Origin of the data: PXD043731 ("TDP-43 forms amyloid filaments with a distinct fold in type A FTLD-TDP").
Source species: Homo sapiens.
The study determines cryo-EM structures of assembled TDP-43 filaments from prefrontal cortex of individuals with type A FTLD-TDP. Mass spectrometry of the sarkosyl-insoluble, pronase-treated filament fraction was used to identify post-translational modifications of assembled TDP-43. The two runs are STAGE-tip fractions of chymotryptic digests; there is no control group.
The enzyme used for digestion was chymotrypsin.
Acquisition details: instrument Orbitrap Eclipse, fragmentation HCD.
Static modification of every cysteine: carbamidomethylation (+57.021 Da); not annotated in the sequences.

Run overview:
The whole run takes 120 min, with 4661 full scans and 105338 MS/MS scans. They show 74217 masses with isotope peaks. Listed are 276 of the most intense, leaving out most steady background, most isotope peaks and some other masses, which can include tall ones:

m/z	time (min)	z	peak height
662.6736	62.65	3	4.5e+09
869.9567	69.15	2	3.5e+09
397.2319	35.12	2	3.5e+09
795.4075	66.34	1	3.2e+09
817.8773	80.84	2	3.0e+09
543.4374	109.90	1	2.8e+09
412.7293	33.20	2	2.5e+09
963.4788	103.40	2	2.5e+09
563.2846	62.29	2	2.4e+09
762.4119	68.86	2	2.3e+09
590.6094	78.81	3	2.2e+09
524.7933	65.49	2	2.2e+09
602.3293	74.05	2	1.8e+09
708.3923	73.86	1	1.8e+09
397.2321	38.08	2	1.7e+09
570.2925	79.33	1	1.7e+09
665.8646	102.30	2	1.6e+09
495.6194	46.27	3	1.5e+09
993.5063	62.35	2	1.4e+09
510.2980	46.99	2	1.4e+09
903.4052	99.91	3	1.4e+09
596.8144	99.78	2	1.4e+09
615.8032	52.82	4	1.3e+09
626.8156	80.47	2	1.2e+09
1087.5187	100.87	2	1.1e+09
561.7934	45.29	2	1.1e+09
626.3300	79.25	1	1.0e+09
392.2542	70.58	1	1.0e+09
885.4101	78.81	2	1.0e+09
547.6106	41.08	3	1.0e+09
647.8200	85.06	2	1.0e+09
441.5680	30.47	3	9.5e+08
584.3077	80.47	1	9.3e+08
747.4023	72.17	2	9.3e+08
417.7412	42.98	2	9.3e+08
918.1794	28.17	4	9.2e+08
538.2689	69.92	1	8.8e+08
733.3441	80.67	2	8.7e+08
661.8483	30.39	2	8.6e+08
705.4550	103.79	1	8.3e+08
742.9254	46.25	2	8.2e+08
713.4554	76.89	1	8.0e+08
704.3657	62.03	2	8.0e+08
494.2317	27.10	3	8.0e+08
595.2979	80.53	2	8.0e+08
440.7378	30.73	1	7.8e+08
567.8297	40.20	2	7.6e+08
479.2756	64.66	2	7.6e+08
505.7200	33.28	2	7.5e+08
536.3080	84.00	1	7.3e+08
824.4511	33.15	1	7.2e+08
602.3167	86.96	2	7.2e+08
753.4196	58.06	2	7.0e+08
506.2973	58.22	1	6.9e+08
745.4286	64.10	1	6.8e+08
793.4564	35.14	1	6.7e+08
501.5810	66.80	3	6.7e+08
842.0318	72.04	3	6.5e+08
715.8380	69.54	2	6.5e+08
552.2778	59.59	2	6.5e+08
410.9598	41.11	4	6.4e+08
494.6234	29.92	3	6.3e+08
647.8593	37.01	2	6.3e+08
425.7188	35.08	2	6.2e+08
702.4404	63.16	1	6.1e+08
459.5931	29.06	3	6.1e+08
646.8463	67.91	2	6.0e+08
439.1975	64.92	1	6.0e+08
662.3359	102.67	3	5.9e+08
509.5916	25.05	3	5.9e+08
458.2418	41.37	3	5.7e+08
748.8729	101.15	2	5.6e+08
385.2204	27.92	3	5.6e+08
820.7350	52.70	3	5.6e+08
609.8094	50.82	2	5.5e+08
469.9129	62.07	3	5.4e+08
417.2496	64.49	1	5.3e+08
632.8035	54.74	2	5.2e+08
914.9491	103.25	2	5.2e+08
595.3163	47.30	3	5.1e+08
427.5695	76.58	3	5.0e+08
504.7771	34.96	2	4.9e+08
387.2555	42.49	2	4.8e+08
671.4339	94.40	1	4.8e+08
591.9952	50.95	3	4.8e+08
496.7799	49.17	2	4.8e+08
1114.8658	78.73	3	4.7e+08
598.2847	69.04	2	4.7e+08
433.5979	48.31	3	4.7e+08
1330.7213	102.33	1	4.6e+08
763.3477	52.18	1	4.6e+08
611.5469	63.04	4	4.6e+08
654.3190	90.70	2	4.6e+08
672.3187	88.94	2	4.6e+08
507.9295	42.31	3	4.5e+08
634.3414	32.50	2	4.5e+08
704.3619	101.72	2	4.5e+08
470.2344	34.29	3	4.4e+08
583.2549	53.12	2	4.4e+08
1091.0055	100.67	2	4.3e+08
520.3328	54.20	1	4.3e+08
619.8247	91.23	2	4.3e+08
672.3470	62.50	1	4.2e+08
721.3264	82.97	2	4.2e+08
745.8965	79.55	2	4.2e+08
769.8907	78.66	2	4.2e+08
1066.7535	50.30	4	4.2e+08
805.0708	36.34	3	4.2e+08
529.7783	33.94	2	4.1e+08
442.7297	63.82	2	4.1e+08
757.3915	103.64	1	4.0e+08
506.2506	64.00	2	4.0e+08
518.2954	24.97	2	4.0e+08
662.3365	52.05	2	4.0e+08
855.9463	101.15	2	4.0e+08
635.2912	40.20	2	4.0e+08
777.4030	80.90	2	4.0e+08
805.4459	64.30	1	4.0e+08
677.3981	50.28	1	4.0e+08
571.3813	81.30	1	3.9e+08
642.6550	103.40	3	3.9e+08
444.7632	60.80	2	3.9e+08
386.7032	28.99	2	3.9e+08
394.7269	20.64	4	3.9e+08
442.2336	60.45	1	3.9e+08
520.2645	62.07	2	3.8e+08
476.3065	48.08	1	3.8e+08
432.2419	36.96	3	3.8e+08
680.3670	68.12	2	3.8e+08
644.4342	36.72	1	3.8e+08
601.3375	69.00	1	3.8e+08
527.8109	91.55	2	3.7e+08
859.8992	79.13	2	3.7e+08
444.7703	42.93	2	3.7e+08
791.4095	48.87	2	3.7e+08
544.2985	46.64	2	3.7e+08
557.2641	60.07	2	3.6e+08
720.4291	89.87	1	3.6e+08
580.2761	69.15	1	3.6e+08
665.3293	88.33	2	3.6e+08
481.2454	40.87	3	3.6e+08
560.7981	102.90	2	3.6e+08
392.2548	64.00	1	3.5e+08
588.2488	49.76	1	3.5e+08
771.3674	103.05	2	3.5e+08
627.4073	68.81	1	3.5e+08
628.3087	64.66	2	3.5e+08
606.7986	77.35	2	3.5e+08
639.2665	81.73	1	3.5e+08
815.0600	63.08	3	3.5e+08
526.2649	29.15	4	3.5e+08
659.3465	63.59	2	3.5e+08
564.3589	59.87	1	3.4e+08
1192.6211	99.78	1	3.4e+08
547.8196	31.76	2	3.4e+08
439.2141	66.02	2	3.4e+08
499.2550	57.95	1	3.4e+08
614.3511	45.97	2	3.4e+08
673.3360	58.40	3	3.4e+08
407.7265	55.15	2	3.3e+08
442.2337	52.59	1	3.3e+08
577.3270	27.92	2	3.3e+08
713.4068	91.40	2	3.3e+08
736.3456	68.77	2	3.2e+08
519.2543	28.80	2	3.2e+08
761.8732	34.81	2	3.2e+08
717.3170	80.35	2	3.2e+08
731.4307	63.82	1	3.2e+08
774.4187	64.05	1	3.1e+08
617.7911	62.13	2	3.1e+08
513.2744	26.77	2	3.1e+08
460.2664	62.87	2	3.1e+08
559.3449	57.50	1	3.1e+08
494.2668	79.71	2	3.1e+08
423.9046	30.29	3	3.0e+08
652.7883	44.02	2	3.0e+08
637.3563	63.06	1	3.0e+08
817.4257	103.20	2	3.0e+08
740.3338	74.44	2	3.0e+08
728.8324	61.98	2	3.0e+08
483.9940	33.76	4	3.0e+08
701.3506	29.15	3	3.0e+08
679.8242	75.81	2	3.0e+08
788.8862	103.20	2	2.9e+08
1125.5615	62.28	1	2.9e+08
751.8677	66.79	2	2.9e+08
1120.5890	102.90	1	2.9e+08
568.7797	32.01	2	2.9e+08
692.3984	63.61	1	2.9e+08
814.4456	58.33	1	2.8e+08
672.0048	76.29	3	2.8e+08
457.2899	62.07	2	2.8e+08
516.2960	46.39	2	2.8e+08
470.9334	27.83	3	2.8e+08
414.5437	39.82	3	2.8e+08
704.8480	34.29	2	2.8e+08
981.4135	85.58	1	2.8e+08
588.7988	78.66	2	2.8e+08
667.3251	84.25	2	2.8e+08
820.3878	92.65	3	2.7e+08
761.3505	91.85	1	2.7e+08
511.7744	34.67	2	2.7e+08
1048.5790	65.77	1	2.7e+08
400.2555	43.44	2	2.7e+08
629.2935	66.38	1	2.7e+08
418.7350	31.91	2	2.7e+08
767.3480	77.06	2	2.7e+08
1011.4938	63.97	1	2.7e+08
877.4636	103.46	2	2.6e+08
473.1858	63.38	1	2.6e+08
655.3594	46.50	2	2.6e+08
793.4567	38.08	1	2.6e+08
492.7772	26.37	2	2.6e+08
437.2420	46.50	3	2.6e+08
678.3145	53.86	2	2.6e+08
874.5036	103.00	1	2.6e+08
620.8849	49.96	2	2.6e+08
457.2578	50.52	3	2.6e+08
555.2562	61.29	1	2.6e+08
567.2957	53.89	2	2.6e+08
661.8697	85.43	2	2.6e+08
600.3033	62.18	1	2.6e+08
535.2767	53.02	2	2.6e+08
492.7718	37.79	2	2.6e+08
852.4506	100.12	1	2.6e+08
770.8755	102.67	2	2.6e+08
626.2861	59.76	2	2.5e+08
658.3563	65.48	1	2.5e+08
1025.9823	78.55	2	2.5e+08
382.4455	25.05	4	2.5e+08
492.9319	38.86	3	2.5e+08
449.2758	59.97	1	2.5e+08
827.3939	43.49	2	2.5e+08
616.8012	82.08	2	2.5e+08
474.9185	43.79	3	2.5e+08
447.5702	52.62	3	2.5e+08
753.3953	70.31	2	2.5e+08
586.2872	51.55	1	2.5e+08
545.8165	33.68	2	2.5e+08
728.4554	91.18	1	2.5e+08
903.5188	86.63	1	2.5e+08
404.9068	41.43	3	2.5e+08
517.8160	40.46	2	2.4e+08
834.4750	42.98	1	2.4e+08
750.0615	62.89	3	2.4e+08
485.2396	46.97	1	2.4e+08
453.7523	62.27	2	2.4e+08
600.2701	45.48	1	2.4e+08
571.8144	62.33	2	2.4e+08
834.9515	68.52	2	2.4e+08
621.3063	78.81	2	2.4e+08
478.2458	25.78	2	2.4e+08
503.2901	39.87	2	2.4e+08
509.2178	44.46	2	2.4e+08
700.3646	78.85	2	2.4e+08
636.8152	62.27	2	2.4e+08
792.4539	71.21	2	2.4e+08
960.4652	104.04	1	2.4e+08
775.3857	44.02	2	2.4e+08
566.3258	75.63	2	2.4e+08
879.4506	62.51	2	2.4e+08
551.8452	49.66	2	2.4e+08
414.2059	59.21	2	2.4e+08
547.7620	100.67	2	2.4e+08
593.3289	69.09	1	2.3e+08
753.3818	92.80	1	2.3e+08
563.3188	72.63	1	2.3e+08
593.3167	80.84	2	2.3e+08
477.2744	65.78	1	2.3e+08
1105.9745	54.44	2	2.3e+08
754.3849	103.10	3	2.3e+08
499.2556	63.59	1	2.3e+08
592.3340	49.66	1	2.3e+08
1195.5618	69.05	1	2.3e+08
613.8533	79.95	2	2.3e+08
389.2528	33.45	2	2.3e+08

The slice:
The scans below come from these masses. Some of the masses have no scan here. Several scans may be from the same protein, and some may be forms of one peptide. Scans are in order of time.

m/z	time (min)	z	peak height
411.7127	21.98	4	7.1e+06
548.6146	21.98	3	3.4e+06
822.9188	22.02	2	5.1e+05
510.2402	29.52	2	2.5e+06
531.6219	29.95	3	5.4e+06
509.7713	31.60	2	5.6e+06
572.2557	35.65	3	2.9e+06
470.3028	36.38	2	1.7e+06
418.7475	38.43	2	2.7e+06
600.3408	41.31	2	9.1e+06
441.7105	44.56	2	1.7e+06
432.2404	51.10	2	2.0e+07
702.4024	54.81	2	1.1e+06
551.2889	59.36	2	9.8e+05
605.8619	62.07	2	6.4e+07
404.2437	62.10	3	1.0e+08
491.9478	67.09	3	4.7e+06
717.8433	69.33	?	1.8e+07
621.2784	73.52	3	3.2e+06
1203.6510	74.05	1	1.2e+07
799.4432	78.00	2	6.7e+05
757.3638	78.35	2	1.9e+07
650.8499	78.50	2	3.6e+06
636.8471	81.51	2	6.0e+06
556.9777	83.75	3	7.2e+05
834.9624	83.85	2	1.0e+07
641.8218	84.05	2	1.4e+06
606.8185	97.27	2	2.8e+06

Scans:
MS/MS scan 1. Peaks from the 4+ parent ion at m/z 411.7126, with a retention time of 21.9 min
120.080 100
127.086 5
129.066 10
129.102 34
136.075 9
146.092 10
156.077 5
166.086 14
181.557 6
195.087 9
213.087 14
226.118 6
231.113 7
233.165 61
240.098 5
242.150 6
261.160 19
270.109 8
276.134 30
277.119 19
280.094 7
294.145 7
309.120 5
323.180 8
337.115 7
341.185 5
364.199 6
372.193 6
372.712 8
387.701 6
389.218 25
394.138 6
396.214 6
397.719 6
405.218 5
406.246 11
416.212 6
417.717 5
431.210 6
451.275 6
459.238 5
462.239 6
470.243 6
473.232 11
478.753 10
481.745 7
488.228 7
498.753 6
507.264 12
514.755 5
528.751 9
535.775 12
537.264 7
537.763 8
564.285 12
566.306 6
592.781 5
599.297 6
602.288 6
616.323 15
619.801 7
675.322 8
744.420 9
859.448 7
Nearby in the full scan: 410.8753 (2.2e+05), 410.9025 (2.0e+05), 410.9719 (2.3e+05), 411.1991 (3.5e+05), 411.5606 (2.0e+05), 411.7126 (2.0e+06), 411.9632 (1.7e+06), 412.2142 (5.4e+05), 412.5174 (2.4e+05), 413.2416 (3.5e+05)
Fragment ions: 166.086 [y1 +F], 294.145 [y2 +Q], 431.210 [y3 +H], 488.228 [y4 +G], 616.323 [y5 +K], 744.420 [y6 +K], 372.712 [y6^2], 859.448 [y7 +D], 478.753 [y8^2 +P], 507.264 [y9^2 +G], 535.775 [y10^2 +G], 564.285 [y11^2 +G], 261.160 [b2 +FI], 389.218 [b3 +Q], 514.755 [b10^2], 405.218 [b12^3 +KG], 276.134 [y2-H2O], 277.119 [y2-NH3], 599.297 [y5-NH3], 364.199 [y6-NH3^2], 470.243 [y8-NH3^2], 498.753 [y9-NH3^2], 619.801 [y12-NH3^2], 372.193 [b3-NH3], 233.165 [a2], 195.087 [GH internal], 213.087 [PD internal], 242.150 [IQ internal], 270.109 [GPD internal], 341.185 [PDK internal], 120.080 [Imm-F]
Candidate: FIQQGGGPDKKGHQF (confidence 0.99)

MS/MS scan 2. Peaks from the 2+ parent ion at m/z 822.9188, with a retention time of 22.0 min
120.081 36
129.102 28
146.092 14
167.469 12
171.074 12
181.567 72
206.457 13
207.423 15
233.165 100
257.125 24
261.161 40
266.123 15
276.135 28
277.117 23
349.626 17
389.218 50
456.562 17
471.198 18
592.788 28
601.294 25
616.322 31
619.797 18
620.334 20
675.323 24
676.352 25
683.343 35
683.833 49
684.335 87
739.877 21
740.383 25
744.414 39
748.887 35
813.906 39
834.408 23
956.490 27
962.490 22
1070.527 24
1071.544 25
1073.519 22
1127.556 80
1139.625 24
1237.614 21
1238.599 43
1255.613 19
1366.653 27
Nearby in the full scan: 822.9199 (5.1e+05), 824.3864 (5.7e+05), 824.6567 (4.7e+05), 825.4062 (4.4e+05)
Fragment ions: 616.322 [y5], 744.414 [y6 +K], 956.490 [y8 +PD], 1070.527 [y10 +GG], 1127.556 [y11 +G], 1255.613 [y12 +Q], 748.887 [y14^2 +IQ], 261.161 [b2 +FI], 389.218 [b3 +Q], 739.877 [b14^2], 276.135 [y2-H2O], 277.117 [y2-NH3], 471.198 [y4-NH3], 1237.614 [y12-H2O], 1238.599 [y12-NH3], 619.797 [y12-NH3^2], 1366.653 [y13-NH3], 683.343 [y13-H2O^2], 683.833 [y13-NH3^2], 233.165 [a2], 813.906 [p-NH3^2], 257.125 [QQ internal], 266.123 [HQ internal], 120.081 [Imm-F], 684.335 [y13-NH3^2 isotope], 740.383 [b14^2 isotope]
Candidate: FIQQGGGPDKKGHQF via the M+1 peak (confidence 0.99)

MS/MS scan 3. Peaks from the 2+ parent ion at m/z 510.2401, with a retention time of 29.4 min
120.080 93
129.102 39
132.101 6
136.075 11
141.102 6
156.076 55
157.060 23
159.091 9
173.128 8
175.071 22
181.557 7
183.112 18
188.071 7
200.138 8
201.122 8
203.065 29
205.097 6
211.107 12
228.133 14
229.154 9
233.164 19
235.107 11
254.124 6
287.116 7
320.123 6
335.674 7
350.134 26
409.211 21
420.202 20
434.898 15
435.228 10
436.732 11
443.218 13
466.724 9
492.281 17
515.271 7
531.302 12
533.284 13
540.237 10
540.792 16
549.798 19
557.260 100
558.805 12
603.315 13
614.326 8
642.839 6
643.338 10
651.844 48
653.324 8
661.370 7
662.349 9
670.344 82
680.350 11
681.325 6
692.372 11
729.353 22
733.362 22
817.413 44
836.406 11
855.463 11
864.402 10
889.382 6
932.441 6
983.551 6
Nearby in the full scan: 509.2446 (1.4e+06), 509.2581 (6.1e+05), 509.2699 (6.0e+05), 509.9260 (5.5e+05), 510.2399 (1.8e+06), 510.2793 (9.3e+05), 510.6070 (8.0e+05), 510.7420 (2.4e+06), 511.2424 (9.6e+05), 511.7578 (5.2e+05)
Fragment ions: 156.076 [y1 +H], 287.116 [y2 +M], 443.218 [y3 +R], 557.260 [y4 +N], 670.344 [y5 +I], 335.674 [y5^2], 817.413 [y6 +F], 409.211 [y6^2], 932.441 [y7 +D], 466.724 [y7^2], 203.065 [b2 +SD], 350.134 [b3 +F], 733.362 [b6 +INR], 864.402 [b7 +M], 540.237 [y4-NH3], 653.324 [y5-NH3], 175.071 [a2], 836.406 [a7], 200.138 [IN-CO internal], 228.133 [IN internal], 531.302 [FINR internal], 120.080 [Imm-F]
Candidate: SDFINRMH (confidence 0.99)

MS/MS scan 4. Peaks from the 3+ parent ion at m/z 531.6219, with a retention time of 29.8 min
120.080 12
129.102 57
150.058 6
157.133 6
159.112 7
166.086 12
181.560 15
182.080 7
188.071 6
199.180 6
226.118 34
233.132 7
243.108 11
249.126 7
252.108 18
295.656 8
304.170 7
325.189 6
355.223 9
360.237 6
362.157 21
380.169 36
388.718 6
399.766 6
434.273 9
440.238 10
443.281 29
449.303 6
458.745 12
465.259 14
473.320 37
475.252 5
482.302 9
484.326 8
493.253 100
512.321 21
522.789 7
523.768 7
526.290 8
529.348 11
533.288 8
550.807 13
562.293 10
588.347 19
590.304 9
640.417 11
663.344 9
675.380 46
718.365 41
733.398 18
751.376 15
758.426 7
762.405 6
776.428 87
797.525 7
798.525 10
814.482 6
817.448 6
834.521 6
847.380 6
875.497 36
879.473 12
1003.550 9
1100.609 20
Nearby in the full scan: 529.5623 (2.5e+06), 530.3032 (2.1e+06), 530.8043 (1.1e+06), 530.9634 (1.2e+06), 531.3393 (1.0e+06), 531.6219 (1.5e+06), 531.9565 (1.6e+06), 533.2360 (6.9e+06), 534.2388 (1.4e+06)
Fragment ions: 473.320 [y4], 588.347 [y5 +D], 675.380 [y6 +S], 776.428 [y7 +T], 388.718 [y7^2], 875.497 [y8 +V], 1003.550 [y9 +Q], 1100.609 [y10 +P], 550.807 [y10^2], 252.108 [b2 +HN], 380.169 [b3 +Q], 493.253 [b4 +I], 590.304 [b5 +P], 295.656 [b5^2], 718.365 [b6 +Q], 362.157 [b3-H2O], 465.259 [a4], 226.118 [PQ internal], 243.108 [NQ internal], 325.189 [PQV internal]
Candidate: HNQIPQVTSDGKRL (confidence 0.99)

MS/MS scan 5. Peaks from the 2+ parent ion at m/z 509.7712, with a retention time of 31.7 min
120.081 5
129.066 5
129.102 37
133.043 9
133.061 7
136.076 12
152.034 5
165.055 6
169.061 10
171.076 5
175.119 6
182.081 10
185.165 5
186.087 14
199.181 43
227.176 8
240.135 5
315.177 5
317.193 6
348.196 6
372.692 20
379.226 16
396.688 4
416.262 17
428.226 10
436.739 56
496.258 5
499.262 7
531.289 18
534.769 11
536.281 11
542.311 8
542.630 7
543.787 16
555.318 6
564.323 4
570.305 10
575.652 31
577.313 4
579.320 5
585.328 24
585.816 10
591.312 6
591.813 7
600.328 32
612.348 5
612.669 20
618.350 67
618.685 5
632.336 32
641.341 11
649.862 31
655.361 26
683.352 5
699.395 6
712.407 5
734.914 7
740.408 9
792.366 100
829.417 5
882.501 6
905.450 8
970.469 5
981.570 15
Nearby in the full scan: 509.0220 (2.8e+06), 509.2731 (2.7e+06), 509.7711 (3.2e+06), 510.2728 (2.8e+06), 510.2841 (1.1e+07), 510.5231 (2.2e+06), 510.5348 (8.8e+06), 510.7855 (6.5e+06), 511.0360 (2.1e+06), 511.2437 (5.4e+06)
Fragment ions: 175.119 [y1 +R], 317.193 [y3 +AA], 416.262 [y4 +V], 531.289 [y5 +D], 632.336 [y6 +T], 792.366 [y7 +C], 396.688 [y7^2], 905.450 [y8 +I], 227.176 [b2 +LI], 199.181 [a2], 133.043 [Imm-C(cam)]
Candidate: LICTDVAAR (confidence 0.99)

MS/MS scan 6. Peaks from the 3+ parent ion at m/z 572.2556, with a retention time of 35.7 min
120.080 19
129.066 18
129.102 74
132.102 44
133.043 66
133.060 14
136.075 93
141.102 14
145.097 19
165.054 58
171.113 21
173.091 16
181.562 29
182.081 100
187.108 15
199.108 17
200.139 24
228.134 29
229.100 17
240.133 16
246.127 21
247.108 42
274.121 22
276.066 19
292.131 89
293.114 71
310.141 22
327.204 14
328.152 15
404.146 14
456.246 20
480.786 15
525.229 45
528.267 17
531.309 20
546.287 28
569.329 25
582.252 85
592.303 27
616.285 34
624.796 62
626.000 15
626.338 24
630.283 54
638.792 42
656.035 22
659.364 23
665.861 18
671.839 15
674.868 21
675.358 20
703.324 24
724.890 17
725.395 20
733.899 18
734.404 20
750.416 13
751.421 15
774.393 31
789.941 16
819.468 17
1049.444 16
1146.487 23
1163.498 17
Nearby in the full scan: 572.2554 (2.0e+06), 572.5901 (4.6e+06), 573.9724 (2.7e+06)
Fragment ions: 182.081 [y1 +Y], 310.141 [y2 +Q], 546.287 [b4], 659.364 [b5 +I], 774.393 [b6 +D], 1049.444 [b8 +CD], 525.229 [b8^2], 1163.498 [b9 +N], 582.252 [b9^2], 638.792 [b10^2 +L], 703.324 [b11^2 +E], 292.131 [y2-H2O], 293.114 [y2-NH3], 528.267 [b4-H2O], 1146.487 [b9-NH3], 630.283 [b10-NH3^2], 133.043 [a1], 136.075 [Imm-Y]
Candidate: CRTKIDCDNLEQY (confidence 0.99)

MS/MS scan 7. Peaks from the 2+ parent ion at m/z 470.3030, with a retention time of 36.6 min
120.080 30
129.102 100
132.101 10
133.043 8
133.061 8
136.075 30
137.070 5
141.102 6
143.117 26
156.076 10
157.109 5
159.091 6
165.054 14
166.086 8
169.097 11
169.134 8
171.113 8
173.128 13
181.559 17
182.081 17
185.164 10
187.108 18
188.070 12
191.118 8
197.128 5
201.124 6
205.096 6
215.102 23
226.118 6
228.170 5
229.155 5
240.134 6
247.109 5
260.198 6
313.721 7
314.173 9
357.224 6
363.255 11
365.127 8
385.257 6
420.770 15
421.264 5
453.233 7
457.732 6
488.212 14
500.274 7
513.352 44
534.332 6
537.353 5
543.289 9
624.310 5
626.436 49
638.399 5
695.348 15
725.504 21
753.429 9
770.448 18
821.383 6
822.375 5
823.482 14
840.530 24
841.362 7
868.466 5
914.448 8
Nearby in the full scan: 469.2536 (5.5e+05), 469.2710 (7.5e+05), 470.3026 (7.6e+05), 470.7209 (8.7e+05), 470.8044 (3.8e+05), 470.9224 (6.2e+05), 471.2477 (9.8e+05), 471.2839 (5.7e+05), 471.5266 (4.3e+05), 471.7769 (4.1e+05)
Fragment ions: 132.101 [y1 +L], 229.155 [y2 +P], 385.257 [y3 +R], 513.352 [y4 +K], 626.436 [y5 +I], 313.721 [y5^2], 725.504 [y6 +V], 363.255 [y6^2], 840.530 [y7 +D], 420.770 [y7^2], 215.102 [b2 +VD], 314.173 [b3 +V], 187.108 [a2]
Candidate: VDVIKRPL (confidence 0.99)

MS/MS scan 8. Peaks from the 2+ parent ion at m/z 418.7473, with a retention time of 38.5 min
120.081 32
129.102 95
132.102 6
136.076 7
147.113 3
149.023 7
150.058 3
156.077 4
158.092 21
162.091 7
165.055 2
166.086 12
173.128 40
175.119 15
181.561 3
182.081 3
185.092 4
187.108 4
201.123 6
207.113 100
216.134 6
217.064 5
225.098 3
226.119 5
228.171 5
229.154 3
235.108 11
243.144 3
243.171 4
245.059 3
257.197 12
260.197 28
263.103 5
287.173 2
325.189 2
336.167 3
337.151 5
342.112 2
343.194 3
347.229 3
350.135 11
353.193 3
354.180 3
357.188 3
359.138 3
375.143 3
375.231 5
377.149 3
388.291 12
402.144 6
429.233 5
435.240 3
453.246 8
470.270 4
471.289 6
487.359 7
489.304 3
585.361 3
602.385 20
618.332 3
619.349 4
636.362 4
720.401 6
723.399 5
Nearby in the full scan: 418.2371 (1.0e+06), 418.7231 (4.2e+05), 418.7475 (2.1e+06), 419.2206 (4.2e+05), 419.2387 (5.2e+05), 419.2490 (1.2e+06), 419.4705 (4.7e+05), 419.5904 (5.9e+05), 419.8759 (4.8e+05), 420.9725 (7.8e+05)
Fragment ions: 132.102 [y1 +L], 260.197 [y2 +K], 388.291 [y3 +K], 487.359 [y4 +V], 602.385 [y5 +D], 375.231 [y6^2 +F], 235.108 [b2 +SF], 350.135 [b3 +D], 243.171 [y2-NH3], 585.361 [y5-NH3], 207.113 [a2], 471.289 [DVKK internal], 120.081 [Imm-F]
Candidate: SFDVKKL (confidence 0.99)

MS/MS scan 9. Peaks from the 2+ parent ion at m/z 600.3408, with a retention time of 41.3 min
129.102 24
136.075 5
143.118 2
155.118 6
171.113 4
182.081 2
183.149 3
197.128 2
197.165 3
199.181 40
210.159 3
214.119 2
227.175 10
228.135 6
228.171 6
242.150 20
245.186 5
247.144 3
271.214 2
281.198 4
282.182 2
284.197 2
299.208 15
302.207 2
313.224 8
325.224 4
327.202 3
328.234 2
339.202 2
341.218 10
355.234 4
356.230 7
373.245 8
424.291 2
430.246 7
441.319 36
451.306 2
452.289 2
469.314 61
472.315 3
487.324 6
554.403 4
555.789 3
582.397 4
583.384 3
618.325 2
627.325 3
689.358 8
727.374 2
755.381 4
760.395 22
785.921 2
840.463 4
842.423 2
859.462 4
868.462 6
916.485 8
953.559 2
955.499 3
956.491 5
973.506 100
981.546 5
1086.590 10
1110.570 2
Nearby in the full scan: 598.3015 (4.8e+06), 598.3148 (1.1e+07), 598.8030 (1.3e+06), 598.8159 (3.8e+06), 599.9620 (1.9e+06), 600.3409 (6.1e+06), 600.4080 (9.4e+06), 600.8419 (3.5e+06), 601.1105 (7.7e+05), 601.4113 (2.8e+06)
Fragment ions: 618.325 [y5], 689.358 [y6 +A], 760.395 [y7 +A], 859.462 [y8 +V], 916.485 [y9 +G], 973.506 [y10 +G], 1086.590 [y11 +I], 227.175 [b2 +II], 284.197 [b3 +G], 341.218 [b4 +G], 981.546 [b10], 955.499 [y10-H2O], 199.181 [a2], 313.224 [a4], 953.559 [a10], 143.118 [IG-CO internal], 171.113 [IG internal], 214.119 [GGV internal], 228.135 [IGG internal], 242.150 [QL internal], 327.202 [IGGV internal]
Candidate: IIGGVAARDQLS (confidence 0.99)

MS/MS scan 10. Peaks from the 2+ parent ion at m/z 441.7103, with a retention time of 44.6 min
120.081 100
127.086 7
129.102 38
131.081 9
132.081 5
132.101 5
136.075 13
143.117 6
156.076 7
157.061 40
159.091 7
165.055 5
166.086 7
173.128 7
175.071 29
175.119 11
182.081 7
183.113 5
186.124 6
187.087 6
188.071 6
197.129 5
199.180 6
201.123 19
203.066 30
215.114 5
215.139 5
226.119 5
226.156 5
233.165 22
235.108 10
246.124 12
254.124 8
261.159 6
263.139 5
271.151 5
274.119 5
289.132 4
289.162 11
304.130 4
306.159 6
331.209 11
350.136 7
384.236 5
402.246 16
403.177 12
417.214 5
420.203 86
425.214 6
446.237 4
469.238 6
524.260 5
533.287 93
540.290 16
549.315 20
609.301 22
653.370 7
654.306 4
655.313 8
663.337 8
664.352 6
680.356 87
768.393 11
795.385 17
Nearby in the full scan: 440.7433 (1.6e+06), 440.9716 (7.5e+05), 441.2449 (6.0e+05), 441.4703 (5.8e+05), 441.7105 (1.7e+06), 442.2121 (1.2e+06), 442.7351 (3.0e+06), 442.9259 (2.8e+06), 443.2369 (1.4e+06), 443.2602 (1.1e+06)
Relative to scan 3, the neutral mass is about 137.06 Da lighter. The peaks in common include that scan's b2 and b3. Shifted by that mass: that scan's y3 to 306.159 (y2 here), y4 to 420.203 (y3 here), y5 to 533.287 (y4 here), y6 to 680.356 (y5 here), y7 to 795.385 (y6 here).
Fragment ions: 306.159 [y2 +RM], 420.203 [y3 +N], 533.287 [y4 +I], 680.356 [y5 +F], 795.385 [y6 +D], 203.066 [b2 +SD], 350.136 [b3 +F], 289.132 [y2-NH3], 403.177 [y3-NH3], 175.071 [a2], 233.165 [FI-CO internal], 261.159 [FI internal], 271.151 [NR internal], 384.236 [INR internal], 120.081 [Imm-F]
Candidate: SDFINRM (confidence 0.99)

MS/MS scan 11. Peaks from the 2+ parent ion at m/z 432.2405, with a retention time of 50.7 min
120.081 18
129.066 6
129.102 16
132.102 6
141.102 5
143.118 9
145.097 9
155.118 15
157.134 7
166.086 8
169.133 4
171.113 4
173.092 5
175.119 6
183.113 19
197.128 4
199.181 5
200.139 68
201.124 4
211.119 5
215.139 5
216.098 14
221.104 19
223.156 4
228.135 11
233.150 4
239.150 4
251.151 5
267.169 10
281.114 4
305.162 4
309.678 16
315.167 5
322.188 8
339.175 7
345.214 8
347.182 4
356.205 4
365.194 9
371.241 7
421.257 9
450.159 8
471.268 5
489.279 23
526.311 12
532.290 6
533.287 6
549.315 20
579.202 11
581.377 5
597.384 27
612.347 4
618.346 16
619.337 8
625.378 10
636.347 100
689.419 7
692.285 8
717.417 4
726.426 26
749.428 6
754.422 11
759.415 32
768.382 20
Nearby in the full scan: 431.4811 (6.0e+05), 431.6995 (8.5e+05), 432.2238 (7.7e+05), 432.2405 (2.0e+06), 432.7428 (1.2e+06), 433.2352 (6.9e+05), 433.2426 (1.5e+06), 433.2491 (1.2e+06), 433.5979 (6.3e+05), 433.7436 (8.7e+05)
Fragment ions: 166.086 [y1 +F], 322.188 [y2 +R], 421.257 [y3 +V], 549.315 [y4 +Q], 636.347 [y5 +S], 749.428 [y6 +L], 228.135 [b2 +NL], 315.167 [b3 +S], 305.162 [y2-NH3], 532.290 [y4-NH3], 200.139 [a2], 471.268 [SQVR internal], 120.081 [Imm-F]
Candidate: NLSQVRF (confidence 0.99)

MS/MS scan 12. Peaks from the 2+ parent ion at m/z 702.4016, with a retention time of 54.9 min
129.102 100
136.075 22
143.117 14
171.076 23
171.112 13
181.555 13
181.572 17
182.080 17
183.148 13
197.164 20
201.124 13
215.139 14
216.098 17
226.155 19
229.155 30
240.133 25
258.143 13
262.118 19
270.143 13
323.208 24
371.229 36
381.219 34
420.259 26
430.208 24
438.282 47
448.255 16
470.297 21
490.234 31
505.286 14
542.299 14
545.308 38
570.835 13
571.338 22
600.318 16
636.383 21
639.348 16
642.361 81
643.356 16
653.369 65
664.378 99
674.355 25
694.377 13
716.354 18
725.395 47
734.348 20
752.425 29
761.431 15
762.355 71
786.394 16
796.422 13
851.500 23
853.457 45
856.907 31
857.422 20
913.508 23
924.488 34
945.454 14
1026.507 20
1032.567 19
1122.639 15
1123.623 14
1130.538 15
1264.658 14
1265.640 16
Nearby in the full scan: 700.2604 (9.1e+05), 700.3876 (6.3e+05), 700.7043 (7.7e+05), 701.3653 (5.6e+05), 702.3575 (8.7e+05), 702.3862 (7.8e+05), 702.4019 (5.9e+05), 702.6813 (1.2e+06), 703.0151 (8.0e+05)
Fragment ions: 182.080 [y1 +Y], 694.377 [y6], 1032.567 [y9 +PLQ], 258.143 [b2 +KE], 371.229 [b3 +L], 505.286 [b9^2], 1122.639 [b10 +I], 240.133 [b2-H2O], 136.075 [Imm-Y]
Candidate: KELPLQKGDIVY via the M+1 peak (confidence 0.80); else something else (confidence 0.20)

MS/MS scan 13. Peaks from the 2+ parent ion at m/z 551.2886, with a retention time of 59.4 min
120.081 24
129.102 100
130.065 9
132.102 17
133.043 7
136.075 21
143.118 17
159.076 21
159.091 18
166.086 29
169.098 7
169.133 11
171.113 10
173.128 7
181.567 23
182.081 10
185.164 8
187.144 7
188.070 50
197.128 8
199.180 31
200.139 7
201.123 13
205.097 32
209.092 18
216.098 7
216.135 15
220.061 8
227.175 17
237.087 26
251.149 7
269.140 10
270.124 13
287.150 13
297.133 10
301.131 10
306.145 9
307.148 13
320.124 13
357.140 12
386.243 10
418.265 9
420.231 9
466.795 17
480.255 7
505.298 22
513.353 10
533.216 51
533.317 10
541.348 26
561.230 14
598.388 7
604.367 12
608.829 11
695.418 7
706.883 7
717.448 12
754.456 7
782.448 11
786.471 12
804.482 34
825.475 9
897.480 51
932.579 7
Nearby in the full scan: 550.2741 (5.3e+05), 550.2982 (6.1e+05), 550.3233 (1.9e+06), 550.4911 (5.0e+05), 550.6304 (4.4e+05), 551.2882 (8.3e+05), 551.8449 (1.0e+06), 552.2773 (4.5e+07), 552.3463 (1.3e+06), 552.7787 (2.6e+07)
Fragment ions: 205.097 [y1 +W], 320.124 [y2 +D], 561.230 [y5 +PGS], 171.113 [b2 +LG], 541.348 [b5 +RTL], 695.418 [b7 +PG], 782.448 [b8 +S], 897.480 [b9 +D], 143.118 [a2], 513.353 [a5], 754.456 [a8], 159.091 [Imm-W]
Candidate: LGRTLPGSDW (confidence 0.99)
Probably mixed in: GLKSLVSKGTL [z=2] - 132.102 [y1], 418.265 [y4], 505.298 [y5], 598.388 [b6], 604.367 [y6], 717.448 [y7], 804.482 [y8], 932.579 [y9]

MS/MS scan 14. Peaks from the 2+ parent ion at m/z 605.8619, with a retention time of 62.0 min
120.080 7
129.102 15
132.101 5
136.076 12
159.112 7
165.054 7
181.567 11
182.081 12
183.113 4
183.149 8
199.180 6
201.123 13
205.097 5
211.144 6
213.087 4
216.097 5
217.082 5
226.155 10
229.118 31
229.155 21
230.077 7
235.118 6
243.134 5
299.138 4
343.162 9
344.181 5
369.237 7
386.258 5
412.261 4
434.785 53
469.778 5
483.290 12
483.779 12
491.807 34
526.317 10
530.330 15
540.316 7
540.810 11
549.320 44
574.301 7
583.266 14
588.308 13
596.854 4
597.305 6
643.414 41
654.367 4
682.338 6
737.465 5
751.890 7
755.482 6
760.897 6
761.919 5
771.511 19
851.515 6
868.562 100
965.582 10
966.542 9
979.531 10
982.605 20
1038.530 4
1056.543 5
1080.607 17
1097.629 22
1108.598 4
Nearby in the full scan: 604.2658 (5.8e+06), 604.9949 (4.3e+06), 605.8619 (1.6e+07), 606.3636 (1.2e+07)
Fragment ions: 132.101 [y1 +L], 530.330 [y4 +REL], 643.414 [y5 +L], 771.511 [y6 +K], 386.258 [y6^2], 868.562 [y7 +P], 434.785 [y7^2], 982.605 [y8 +N], 491.807 [y8^2], 1097.629 [y9 +D], 549.320 [y9^2], 229.118 [b2 +ID], 343.162 [b3 +N], 966.542 [b8], 540.316 [b9^2 +L], 965.582 [y8-NH3], 483.290 [y8-NH3^2], 1080.607 [y9-NH3], 540.810 [y9-NH3^2], 201.123 [a2], 596.854 [p-H2O^2], 226.155 [PK internal], 230.077 [DN internal], 243.134 [EL internal], 737.465 [PKLREL internal]
Candidate: IDNPKLRELL (confidence 0.99)

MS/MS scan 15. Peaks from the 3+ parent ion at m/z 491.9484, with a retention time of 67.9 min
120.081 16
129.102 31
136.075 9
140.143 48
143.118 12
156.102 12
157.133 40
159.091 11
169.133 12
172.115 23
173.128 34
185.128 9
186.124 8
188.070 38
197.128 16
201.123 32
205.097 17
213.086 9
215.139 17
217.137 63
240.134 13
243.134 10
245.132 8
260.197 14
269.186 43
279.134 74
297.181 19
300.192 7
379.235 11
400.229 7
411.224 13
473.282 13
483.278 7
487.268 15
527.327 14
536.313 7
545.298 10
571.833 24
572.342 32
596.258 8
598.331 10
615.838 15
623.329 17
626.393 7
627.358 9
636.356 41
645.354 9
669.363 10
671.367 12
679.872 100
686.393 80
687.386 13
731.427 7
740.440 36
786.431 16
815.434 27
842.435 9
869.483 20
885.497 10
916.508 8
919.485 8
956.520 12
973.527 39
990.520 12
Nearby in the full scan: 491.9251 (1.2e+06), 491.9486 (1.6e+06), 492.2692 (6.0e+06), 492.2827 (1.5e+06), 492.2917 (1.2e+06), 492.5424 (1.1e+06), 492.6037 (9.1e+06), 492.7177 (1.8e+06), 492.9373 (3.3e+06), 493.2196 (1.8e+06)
Fragment ions: 205.097 [y1 +W], 919.485 [y7], 990.520 [y8 +A], 545.298 [y9^2 +V], 645.354 [y11^2 +SL], 185.128 [b2 +AI], 636.356 [y11-H2O^2], 157.133 [a2], 159.091 [Imm-W]
Candidate: AISLVATEKEKVW (confidence 0.90)

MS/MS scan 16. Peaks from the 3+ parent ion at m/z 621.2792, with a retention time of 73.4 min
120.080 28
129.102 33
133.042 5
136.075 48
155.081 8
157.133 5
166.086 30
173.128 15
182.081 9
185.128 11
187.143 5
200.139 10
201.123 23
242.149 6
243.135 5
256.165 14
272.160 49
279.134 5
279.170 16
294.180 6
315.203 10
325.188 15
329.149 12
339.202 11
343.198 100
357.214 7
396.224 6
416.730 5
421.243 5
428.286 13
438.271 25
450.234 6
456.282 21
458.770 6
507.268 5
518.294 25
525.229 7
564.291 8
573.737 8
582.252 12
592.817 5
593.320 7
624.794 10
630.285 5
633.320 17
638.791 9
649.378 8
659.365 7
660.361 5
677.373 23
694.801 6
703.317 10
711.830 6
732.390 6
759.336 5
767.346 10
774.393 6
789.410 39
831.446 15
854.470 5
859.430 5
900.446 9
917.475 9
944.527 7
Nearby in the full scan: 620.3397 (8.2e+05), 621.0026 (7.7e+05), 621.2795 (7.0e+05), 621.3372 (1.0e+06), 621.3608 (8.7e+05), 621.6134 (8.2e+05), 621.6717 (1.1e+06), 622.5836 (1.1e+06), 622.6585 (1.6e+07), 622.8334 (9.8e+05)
Relative to scan 6, this peptide measures about 147.07 Da heavier. Shared peaks include that scan's b5, b6, b8^2, b9^2, b10^2 and b11^2. Shifted by that mass: scan 6's y1 to 329.149 (y2 here).
Fragment ions: 166.086 [y1 +F], 329.149 [y2 +Y], 659.365 [b5], 774.393 [b6 +D], 525.229 [b8^2 +CD], 582.252 [b9^2 +N], 638.791 [b10^2 +L], 703.317 [b11^2 +E], 767.346 [b12^2 +Q], 573.737 [b9-NH3^2], 630.285 [b10-NH3^2], 694.801 [b11-NH3^2], 133.042 [a1], 357.214 [KID internal], 120.080 [Imm-F], 136.075 [Imm-Y]
Candidate: CRTKIDCDNLEQYF (confidence 0.99)
Probably mixed in: LQQHGIPGLQGVDTREL [z=3] - 242.149 [b2], 507.268 [b4], 518.294 [y4], 564.291 [b5], 633.320 [y5], 677.373 [b6], 732.390 [y6], 789.410 [y7], 831.446 [b8], 917.475 [y8], 944.527 [b9]

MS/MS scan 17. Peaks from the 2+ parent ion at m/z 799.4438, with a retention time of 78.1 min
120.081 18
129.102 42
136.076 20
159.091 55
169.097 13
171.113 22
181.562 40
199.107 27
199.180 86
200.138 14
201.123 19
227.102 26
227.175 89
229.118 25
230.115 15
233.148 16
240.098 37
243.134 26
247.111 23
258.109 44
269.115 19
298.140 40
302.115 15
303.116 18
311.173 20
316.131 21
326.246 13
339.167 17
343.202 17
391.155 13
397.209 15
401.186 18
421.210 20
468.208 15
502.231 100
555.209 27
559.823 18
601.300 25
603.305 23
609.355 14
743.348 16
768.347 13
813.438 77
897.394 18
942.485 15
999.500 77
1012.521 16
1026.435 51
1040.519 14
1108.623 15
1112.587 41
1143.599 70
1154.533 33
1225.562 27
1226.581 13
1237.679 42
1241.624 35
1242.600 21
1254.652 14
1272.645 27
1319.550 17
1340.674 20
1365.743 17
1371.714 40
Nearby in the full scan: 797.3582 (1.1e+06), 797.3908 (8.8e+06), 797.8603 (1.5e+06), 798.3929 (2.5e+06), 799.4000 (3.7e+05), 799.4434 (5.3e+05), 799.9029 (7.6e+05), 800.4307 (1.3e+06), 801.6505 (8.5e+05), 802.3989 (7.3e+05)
Fragment ions: 233.148 [y2 +TL], 1143.599 [y10], 1272.645 [y11 +E], 1371.714 [y12 +V], 227.175 [b2 +LI], 326.246 [b3 +V], 1237.679 [b11], 1365.743 [b12 +Q], 343.202 [y3-H2O], 942.485 [y8-NH3], 199.180 [a2]
Candidate: LIVEPSRELAEQTL (confidence 0.90)

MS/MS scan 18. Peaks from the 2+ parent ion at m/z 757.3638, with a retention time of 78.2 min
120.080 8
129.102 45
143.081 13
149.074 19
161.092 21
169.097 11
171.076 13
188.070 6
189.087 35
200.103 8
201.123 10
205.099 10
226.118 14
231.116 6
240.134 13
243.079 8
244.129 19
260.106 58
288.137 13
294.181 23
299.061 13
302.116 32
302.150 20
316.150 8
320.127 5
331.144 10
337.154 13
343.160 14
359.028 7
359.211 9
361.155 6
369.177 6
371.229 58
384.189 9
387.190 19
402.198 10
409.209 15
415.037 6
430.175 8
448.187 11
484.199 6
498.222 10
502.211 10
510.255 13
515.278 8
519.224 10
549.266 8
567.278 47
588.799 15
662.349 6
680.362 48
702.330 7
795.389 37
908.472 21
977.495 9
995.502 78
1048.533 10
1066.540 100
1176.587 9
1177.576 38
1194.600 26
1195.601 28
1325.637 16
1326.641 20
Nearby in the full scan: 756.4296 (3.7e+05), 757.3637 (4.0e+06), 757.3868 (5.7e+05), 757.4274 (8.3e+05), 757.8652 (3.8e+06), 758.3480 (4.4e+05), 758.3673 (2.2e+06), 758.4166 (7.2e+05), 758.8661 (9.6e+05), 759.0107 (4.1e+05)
Fragment ions: 294.181 [y2 +KF], 409.209 [y3 +D], 510.255 [y4 +T], 567.278 [y5 +G], 680.362 [y6 +L], 795.389 [y7 +D], 908.472 [y8 +L], 995.502 [y9 +S], 1066.540 [y10 +A], 1194.600 [y11 +Q], 1325.637 [y12 +M], 189.087 [b2 +ST], 320.127 [b3 +M], 448.187 [b4 +Q], 519.224 [b5 +A], 549.266 [y5-H2O], 662.349 [y6-H2O], 977.495 [y9-H2O], 1048.533 [y10-H2O], 1176.587 [y11-H2O], 1177.576 [y11-NH3], 588.799 [y11-H2O^2], 171.076 [b2-H2O], 302.116 [b3-H2O], 430.175 [b4-H2O], 161.092 [a2], 200.103 [QA internal], 201.123 [SL internal], 244.129 [DK internal], 260.106 [MQ internal], 316.150 [SLD internal], 331.144 [MQA internal], 361.155 [TMQ internal], 387.190 [ASLD internal], 402.198 [GTDK internal], 120.080 [Imm-F], 1195.601 [y11 isotope], 1326.641 [y12 isotope]
Candidate: STMQASLDLGTDKF (confidence 0.99)

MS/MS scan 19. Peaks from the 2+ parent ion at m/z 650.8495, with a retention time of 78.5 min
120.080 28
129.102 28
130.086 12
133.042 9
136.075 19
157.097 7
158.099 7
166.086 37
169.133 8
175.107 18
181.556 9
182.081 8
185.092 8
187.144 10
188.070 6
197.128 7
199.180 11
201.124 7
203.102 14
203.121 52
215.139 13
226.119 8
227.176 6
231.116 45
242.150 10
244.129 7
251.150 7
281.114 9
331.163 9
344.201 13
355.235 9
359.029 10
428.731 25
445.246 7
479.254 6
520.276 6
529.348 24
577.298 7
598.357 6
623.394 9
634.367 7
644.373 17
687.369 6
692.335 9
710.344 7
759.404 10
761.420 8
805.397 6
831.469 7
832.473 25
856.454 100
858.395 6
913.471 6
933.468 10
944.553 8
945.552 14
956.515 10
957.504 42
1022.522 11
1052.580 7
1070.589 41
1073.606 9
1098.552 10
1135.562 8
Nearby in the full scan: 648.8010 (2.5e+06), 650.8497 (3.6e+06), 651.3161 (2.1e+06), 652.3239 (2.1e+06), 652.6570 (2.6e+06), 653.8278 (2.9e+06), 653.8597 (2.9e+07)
Fragment ions: 529.348 [y4], 644.373 [y5 +D], 759.404 [y6 +D], 856.454 [y7 +P], 428.731 [y7^2], 957.504 [y8 +T], 479.254 [y8^2], 1070.589 [y9 +L], 231.116 [b2 +MV], 344.201 [b3 +L], 445.246 [b4 +T], 227.176 [y2-H2O], 1052.580 [y9-H2O], 203.121 [a2], 187.144 [LT-CO internal], 197.128 [LT-H2O internal], 215.139 [LT internal]
Candidate: MVLTPDDQRLL (confidence 0.99)

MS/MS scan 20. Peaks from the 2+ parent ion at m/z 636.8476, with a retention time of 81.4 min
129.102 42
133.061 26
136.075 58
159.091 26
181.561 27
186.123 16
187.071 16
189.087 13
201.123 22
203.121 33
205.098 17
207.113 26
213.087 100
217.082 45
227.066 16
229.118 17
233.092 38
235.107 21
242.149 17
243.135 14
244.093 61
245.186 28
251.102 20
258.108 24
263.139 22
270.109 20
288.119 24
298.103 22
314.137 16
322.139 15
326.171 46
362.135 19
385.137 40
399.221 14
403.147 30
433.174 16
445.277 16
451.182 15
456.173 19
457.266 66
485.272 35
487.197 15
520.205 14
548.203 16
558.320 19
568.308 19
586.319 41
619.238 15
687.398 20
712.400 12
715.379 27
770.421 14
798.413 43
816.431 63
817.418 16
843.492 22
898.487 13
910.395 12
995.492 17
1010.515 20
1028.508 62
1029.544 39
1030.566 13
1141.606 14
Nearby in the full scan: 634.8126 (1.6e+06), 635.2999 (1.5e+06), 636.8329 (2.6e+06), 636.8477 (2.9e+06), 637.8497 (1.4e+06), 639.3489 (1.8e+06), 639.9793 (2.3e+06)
Fragment ions: 245.186 [y2 +LL], 457.266 [y4 +PD], 558.320 [y5 +T], 715.379 [b7], 816.431 [b8 +T], 1028.508 [b10 +PD], 1141.606 [b11 +L], 798.413 [b8-H2O], 1010.515 [b10-H2O], 203.121 [a2], 242.149 [AGL internal], 244.093 [DAG internal], 314.137 [TPD internal], 326.171 [PDL internal]
Candidate: MVKDAGLTPDLL (confidence 0.90)

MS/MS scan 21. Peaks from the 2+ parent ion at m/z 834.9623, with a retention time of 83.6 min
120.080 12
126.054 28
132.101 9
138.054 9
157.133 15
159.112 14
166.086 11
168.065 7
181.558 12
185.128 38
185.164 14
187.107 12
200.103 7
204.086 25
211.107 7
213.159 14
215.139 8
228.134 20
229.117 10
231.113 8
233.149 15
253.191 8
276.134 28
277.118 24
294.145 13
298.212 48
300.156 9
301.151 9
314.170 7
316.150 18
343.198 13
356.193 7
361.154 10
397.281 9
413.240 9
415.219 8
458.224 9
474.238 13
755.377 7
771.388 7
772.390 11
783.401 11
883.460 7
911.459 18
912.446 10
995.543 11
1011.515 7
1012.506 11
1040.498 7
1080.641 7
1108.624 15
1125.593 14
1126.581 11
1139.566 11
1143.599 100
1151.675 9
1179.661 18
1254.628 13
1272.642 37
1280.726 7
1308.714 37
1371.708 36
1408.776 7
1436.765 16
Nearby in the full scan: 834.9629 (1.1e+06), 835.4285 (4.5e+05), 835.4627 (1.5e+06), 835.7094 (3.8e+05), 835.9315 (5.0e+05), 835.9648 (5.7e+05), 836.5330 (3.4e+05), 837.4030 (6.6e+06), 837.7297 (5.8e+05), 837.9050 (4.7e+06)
Compared with scan 17, the neutral mass is about 71.04 Da heavier. Shared peaks include that scan's y2, y10, y11 and y12. Moved by the same mass: that scan's b2 to 298.212 (b3 here), b3 to 397.281 (b4 here), b11 to 1308.714 (b12 here), b12 to 1436.765 (b13 here).
Fragment ions: 132.101 [y1 +L], 233.149 [y2 +T], 1143.599 [y10], 1272.642 [y11 +E], 1371.708 [y12 +V], 185.128 [b2 +AL], 298.212 [b3 +I], 397.281 [b4 +V], 995.543 [b9], 1108.624 [b10 +L], 1179.661 [b11 +A], 1308.714 [b12 +E], 1436.765 [b13 +Q], 215.139 [y2-H2O], 343.198 [y3-H2O], 1125.593 [y10-H2O], 1126.581 [y10-NH3], 1254.628 [y11-H2O], 157.133 [a2], 1080.641 [a10], 1151.675 [a11], 1408.776 [a13], 185.164 [IV-CO internal], 211.107 [VE-H2O internal], 213.159 [IV internal], 229.117 [VE internal], 314.170 [ELA internal]
Candidate: ALIVEPSRELAEQTL (confidence 0.99)

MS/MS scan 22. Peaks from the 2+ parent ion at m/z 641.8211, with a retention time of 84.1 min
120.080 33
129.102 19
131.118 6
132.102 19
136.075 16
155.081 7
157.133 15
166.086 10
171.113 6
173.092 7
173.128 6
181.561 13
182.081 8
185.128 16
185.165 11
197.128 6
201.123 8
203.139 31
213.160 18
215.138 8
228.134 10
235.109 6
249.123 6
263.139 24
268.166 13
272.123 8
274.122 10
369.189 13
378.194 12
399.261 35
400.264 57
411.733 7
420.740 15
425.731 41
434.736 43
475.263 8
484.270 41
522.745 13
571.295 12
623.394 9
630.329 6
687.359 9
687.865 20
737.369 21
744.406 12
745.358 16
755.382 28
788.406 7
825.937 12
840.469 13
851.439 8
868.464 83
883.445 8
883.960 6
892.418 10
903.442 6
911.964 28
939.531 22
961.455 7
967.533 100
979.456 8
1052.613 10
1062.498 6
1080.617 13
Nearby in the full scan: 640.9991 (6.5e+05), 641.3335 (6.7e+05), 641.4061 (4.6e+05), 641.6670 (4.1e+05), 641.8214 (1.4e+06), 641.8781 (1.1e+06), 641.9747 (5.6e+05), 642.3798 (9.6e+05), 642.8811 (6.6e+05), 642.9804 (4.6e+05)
Fragment ions: 132.102 [y1 +L], 203.139 [y2 +A], 274.122 [b2 +LC], 630.329 [b5 +DKL], 745.358 [b6 +D], 892.418 [b7 +F], 979.456 [b8 +S], 185.128 [y2-H2O], 1062.498 [b9-H2O], 120.080 [Imm-F]
Candidate: LCDKLDFSTAL (confidence 0.90)

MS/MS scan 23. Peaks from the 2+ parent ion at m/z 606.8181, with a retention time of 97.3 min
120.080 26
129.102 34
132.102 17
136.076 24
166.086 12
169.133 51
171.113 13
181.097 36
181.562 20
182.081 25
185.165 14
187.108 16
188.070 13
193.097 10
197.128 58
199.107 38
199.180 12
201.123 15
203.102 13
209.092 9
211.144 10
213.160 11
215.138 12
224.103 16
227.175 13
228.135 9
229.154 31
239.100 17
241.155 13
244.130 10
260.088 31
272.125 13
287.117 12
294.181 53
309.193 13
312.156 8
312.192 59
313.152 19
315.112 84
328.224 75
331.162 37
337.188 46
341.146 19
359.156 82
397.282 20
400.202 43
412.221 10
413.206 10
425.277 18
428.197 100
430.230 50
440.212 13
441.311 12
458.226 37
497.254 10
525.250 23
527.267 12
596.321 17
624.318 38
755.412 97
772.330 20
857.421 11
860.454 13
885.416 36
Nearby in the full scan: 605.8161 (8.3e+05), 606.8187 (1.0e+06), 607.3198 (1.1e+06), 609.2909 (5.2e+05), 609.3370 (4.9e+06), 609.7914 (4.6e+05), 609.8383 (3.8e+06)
Fragment ions: 132.102 [y1 +L], 328.224 [y3 +PV], 441.311 [y4 +L], 755.412 [y7 +PGC], 187.108 [b2 +VS], 359.156 [b4 +DG], 458.226 [b5 +V], 772.330 [b8 +PGC], 885.416 [b9 +L], 213.160 [y2-H2O], 341.146 [b4-H2O], 440.212 [b5-H2O], 331.162 [a4], 430.230 [a5], 857.421 [a9], 260.088 [SDG internal], 272.125 [DGV internal], 315.112 [PGC internal], 428.197 [PGCL internal], 525.250 [PGCLP internal], 624.318 [PGCLPV internal]
Candidate: VSDGVPGCLPVL (confidence 0.99)

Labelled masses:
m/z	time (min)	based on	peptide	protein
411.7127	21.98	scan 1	FIQQGGGPDKKGHQF	DDX1
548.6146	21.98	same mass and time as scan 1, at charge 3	FIQQGGGPDKKGHQF	DDX1
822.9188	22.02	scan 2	FIQQGGGPDKKGHQF via the M+1 peak	DDX1
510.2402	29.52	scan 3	SDFINRMH	DDX1
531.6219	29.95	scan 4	HNQIPQVTSDGKRL	DDX1
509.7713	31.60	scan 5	LICTDVAAR	DDX1 (or a close relative)
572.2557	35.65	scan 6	CRTKIDCDNLEQY	DDX1
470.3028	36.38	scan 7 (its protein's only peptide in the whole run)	VDVIKRPL	SORBS1 (rests on one peptide)
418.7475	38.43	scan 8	SFDVKKL	DDX1
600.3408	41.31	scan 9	IIGGVAARDQLS	DDX1
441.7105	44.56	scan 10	SDFINRM	DDX1
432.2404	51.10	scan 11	NLSQVRF	DDX1
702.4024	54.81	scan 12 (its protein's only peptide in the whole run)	KELPLQKGDIVY via the M+1 peak (uncertain)	SORBS1, if the peptide is right (rests on one peptide)
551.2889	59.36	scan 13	LGRTLPGSDW	MARS1
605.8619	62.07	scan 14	IDNPKLRELL	DDX1
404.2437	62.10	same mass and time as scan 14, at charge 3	IDNPKLRELL	DDX1
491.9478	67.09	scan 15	AISLVATEKEKVW	DDX1
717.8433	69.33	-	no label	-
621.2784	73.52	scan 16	CRTKIDCDNLEQYF	DDX1
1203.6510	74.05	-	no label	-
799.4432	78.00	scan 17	LIVEPSRELAEQTL	DDX1
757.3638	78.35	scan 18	STMQASLDLGTDKF	DDX1
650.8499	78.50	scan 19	MVLTPDDQRLL	MARS1
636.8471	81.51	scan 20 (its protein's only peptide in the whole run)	MVKDAGLTPDLL	POLRMT (rests on one peptide)
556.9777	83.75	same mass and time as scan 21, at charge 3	ALIVEPSRELAEQTL	DDX1
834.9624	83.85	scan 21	ALIVEPSRELAEQTL	DDX1
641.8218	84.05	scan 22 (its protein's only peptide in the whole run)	LCDKLDFSTAL	ATRX (rests on one peptide)
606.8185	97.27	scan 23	VSDGVPGCLPVL	MARS1

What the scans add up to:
- Scans 1, 2, 3, 4, 5, 6, 8, 9, 10, 11, 14, 15, 16, 17, 18 and 21: 15 peptides of ATP-dependent RNA helicase DDX1 (DDX1, Q92499). These scans cover residues 150-163, 289-303, 313-334, 360-366, 381-401, 412-418, 513-540, 569-577 and 615-627 of its 740 residues. 1 of the peptides could also come from a close relative.
- Scans 13, 19 and 23: 3 peptides of Methionine--tRNA ligase, cytoplasmic (MARS1, P56192). These scans cover residues 5-16, 465-474 and 672-682 of its 900 residues.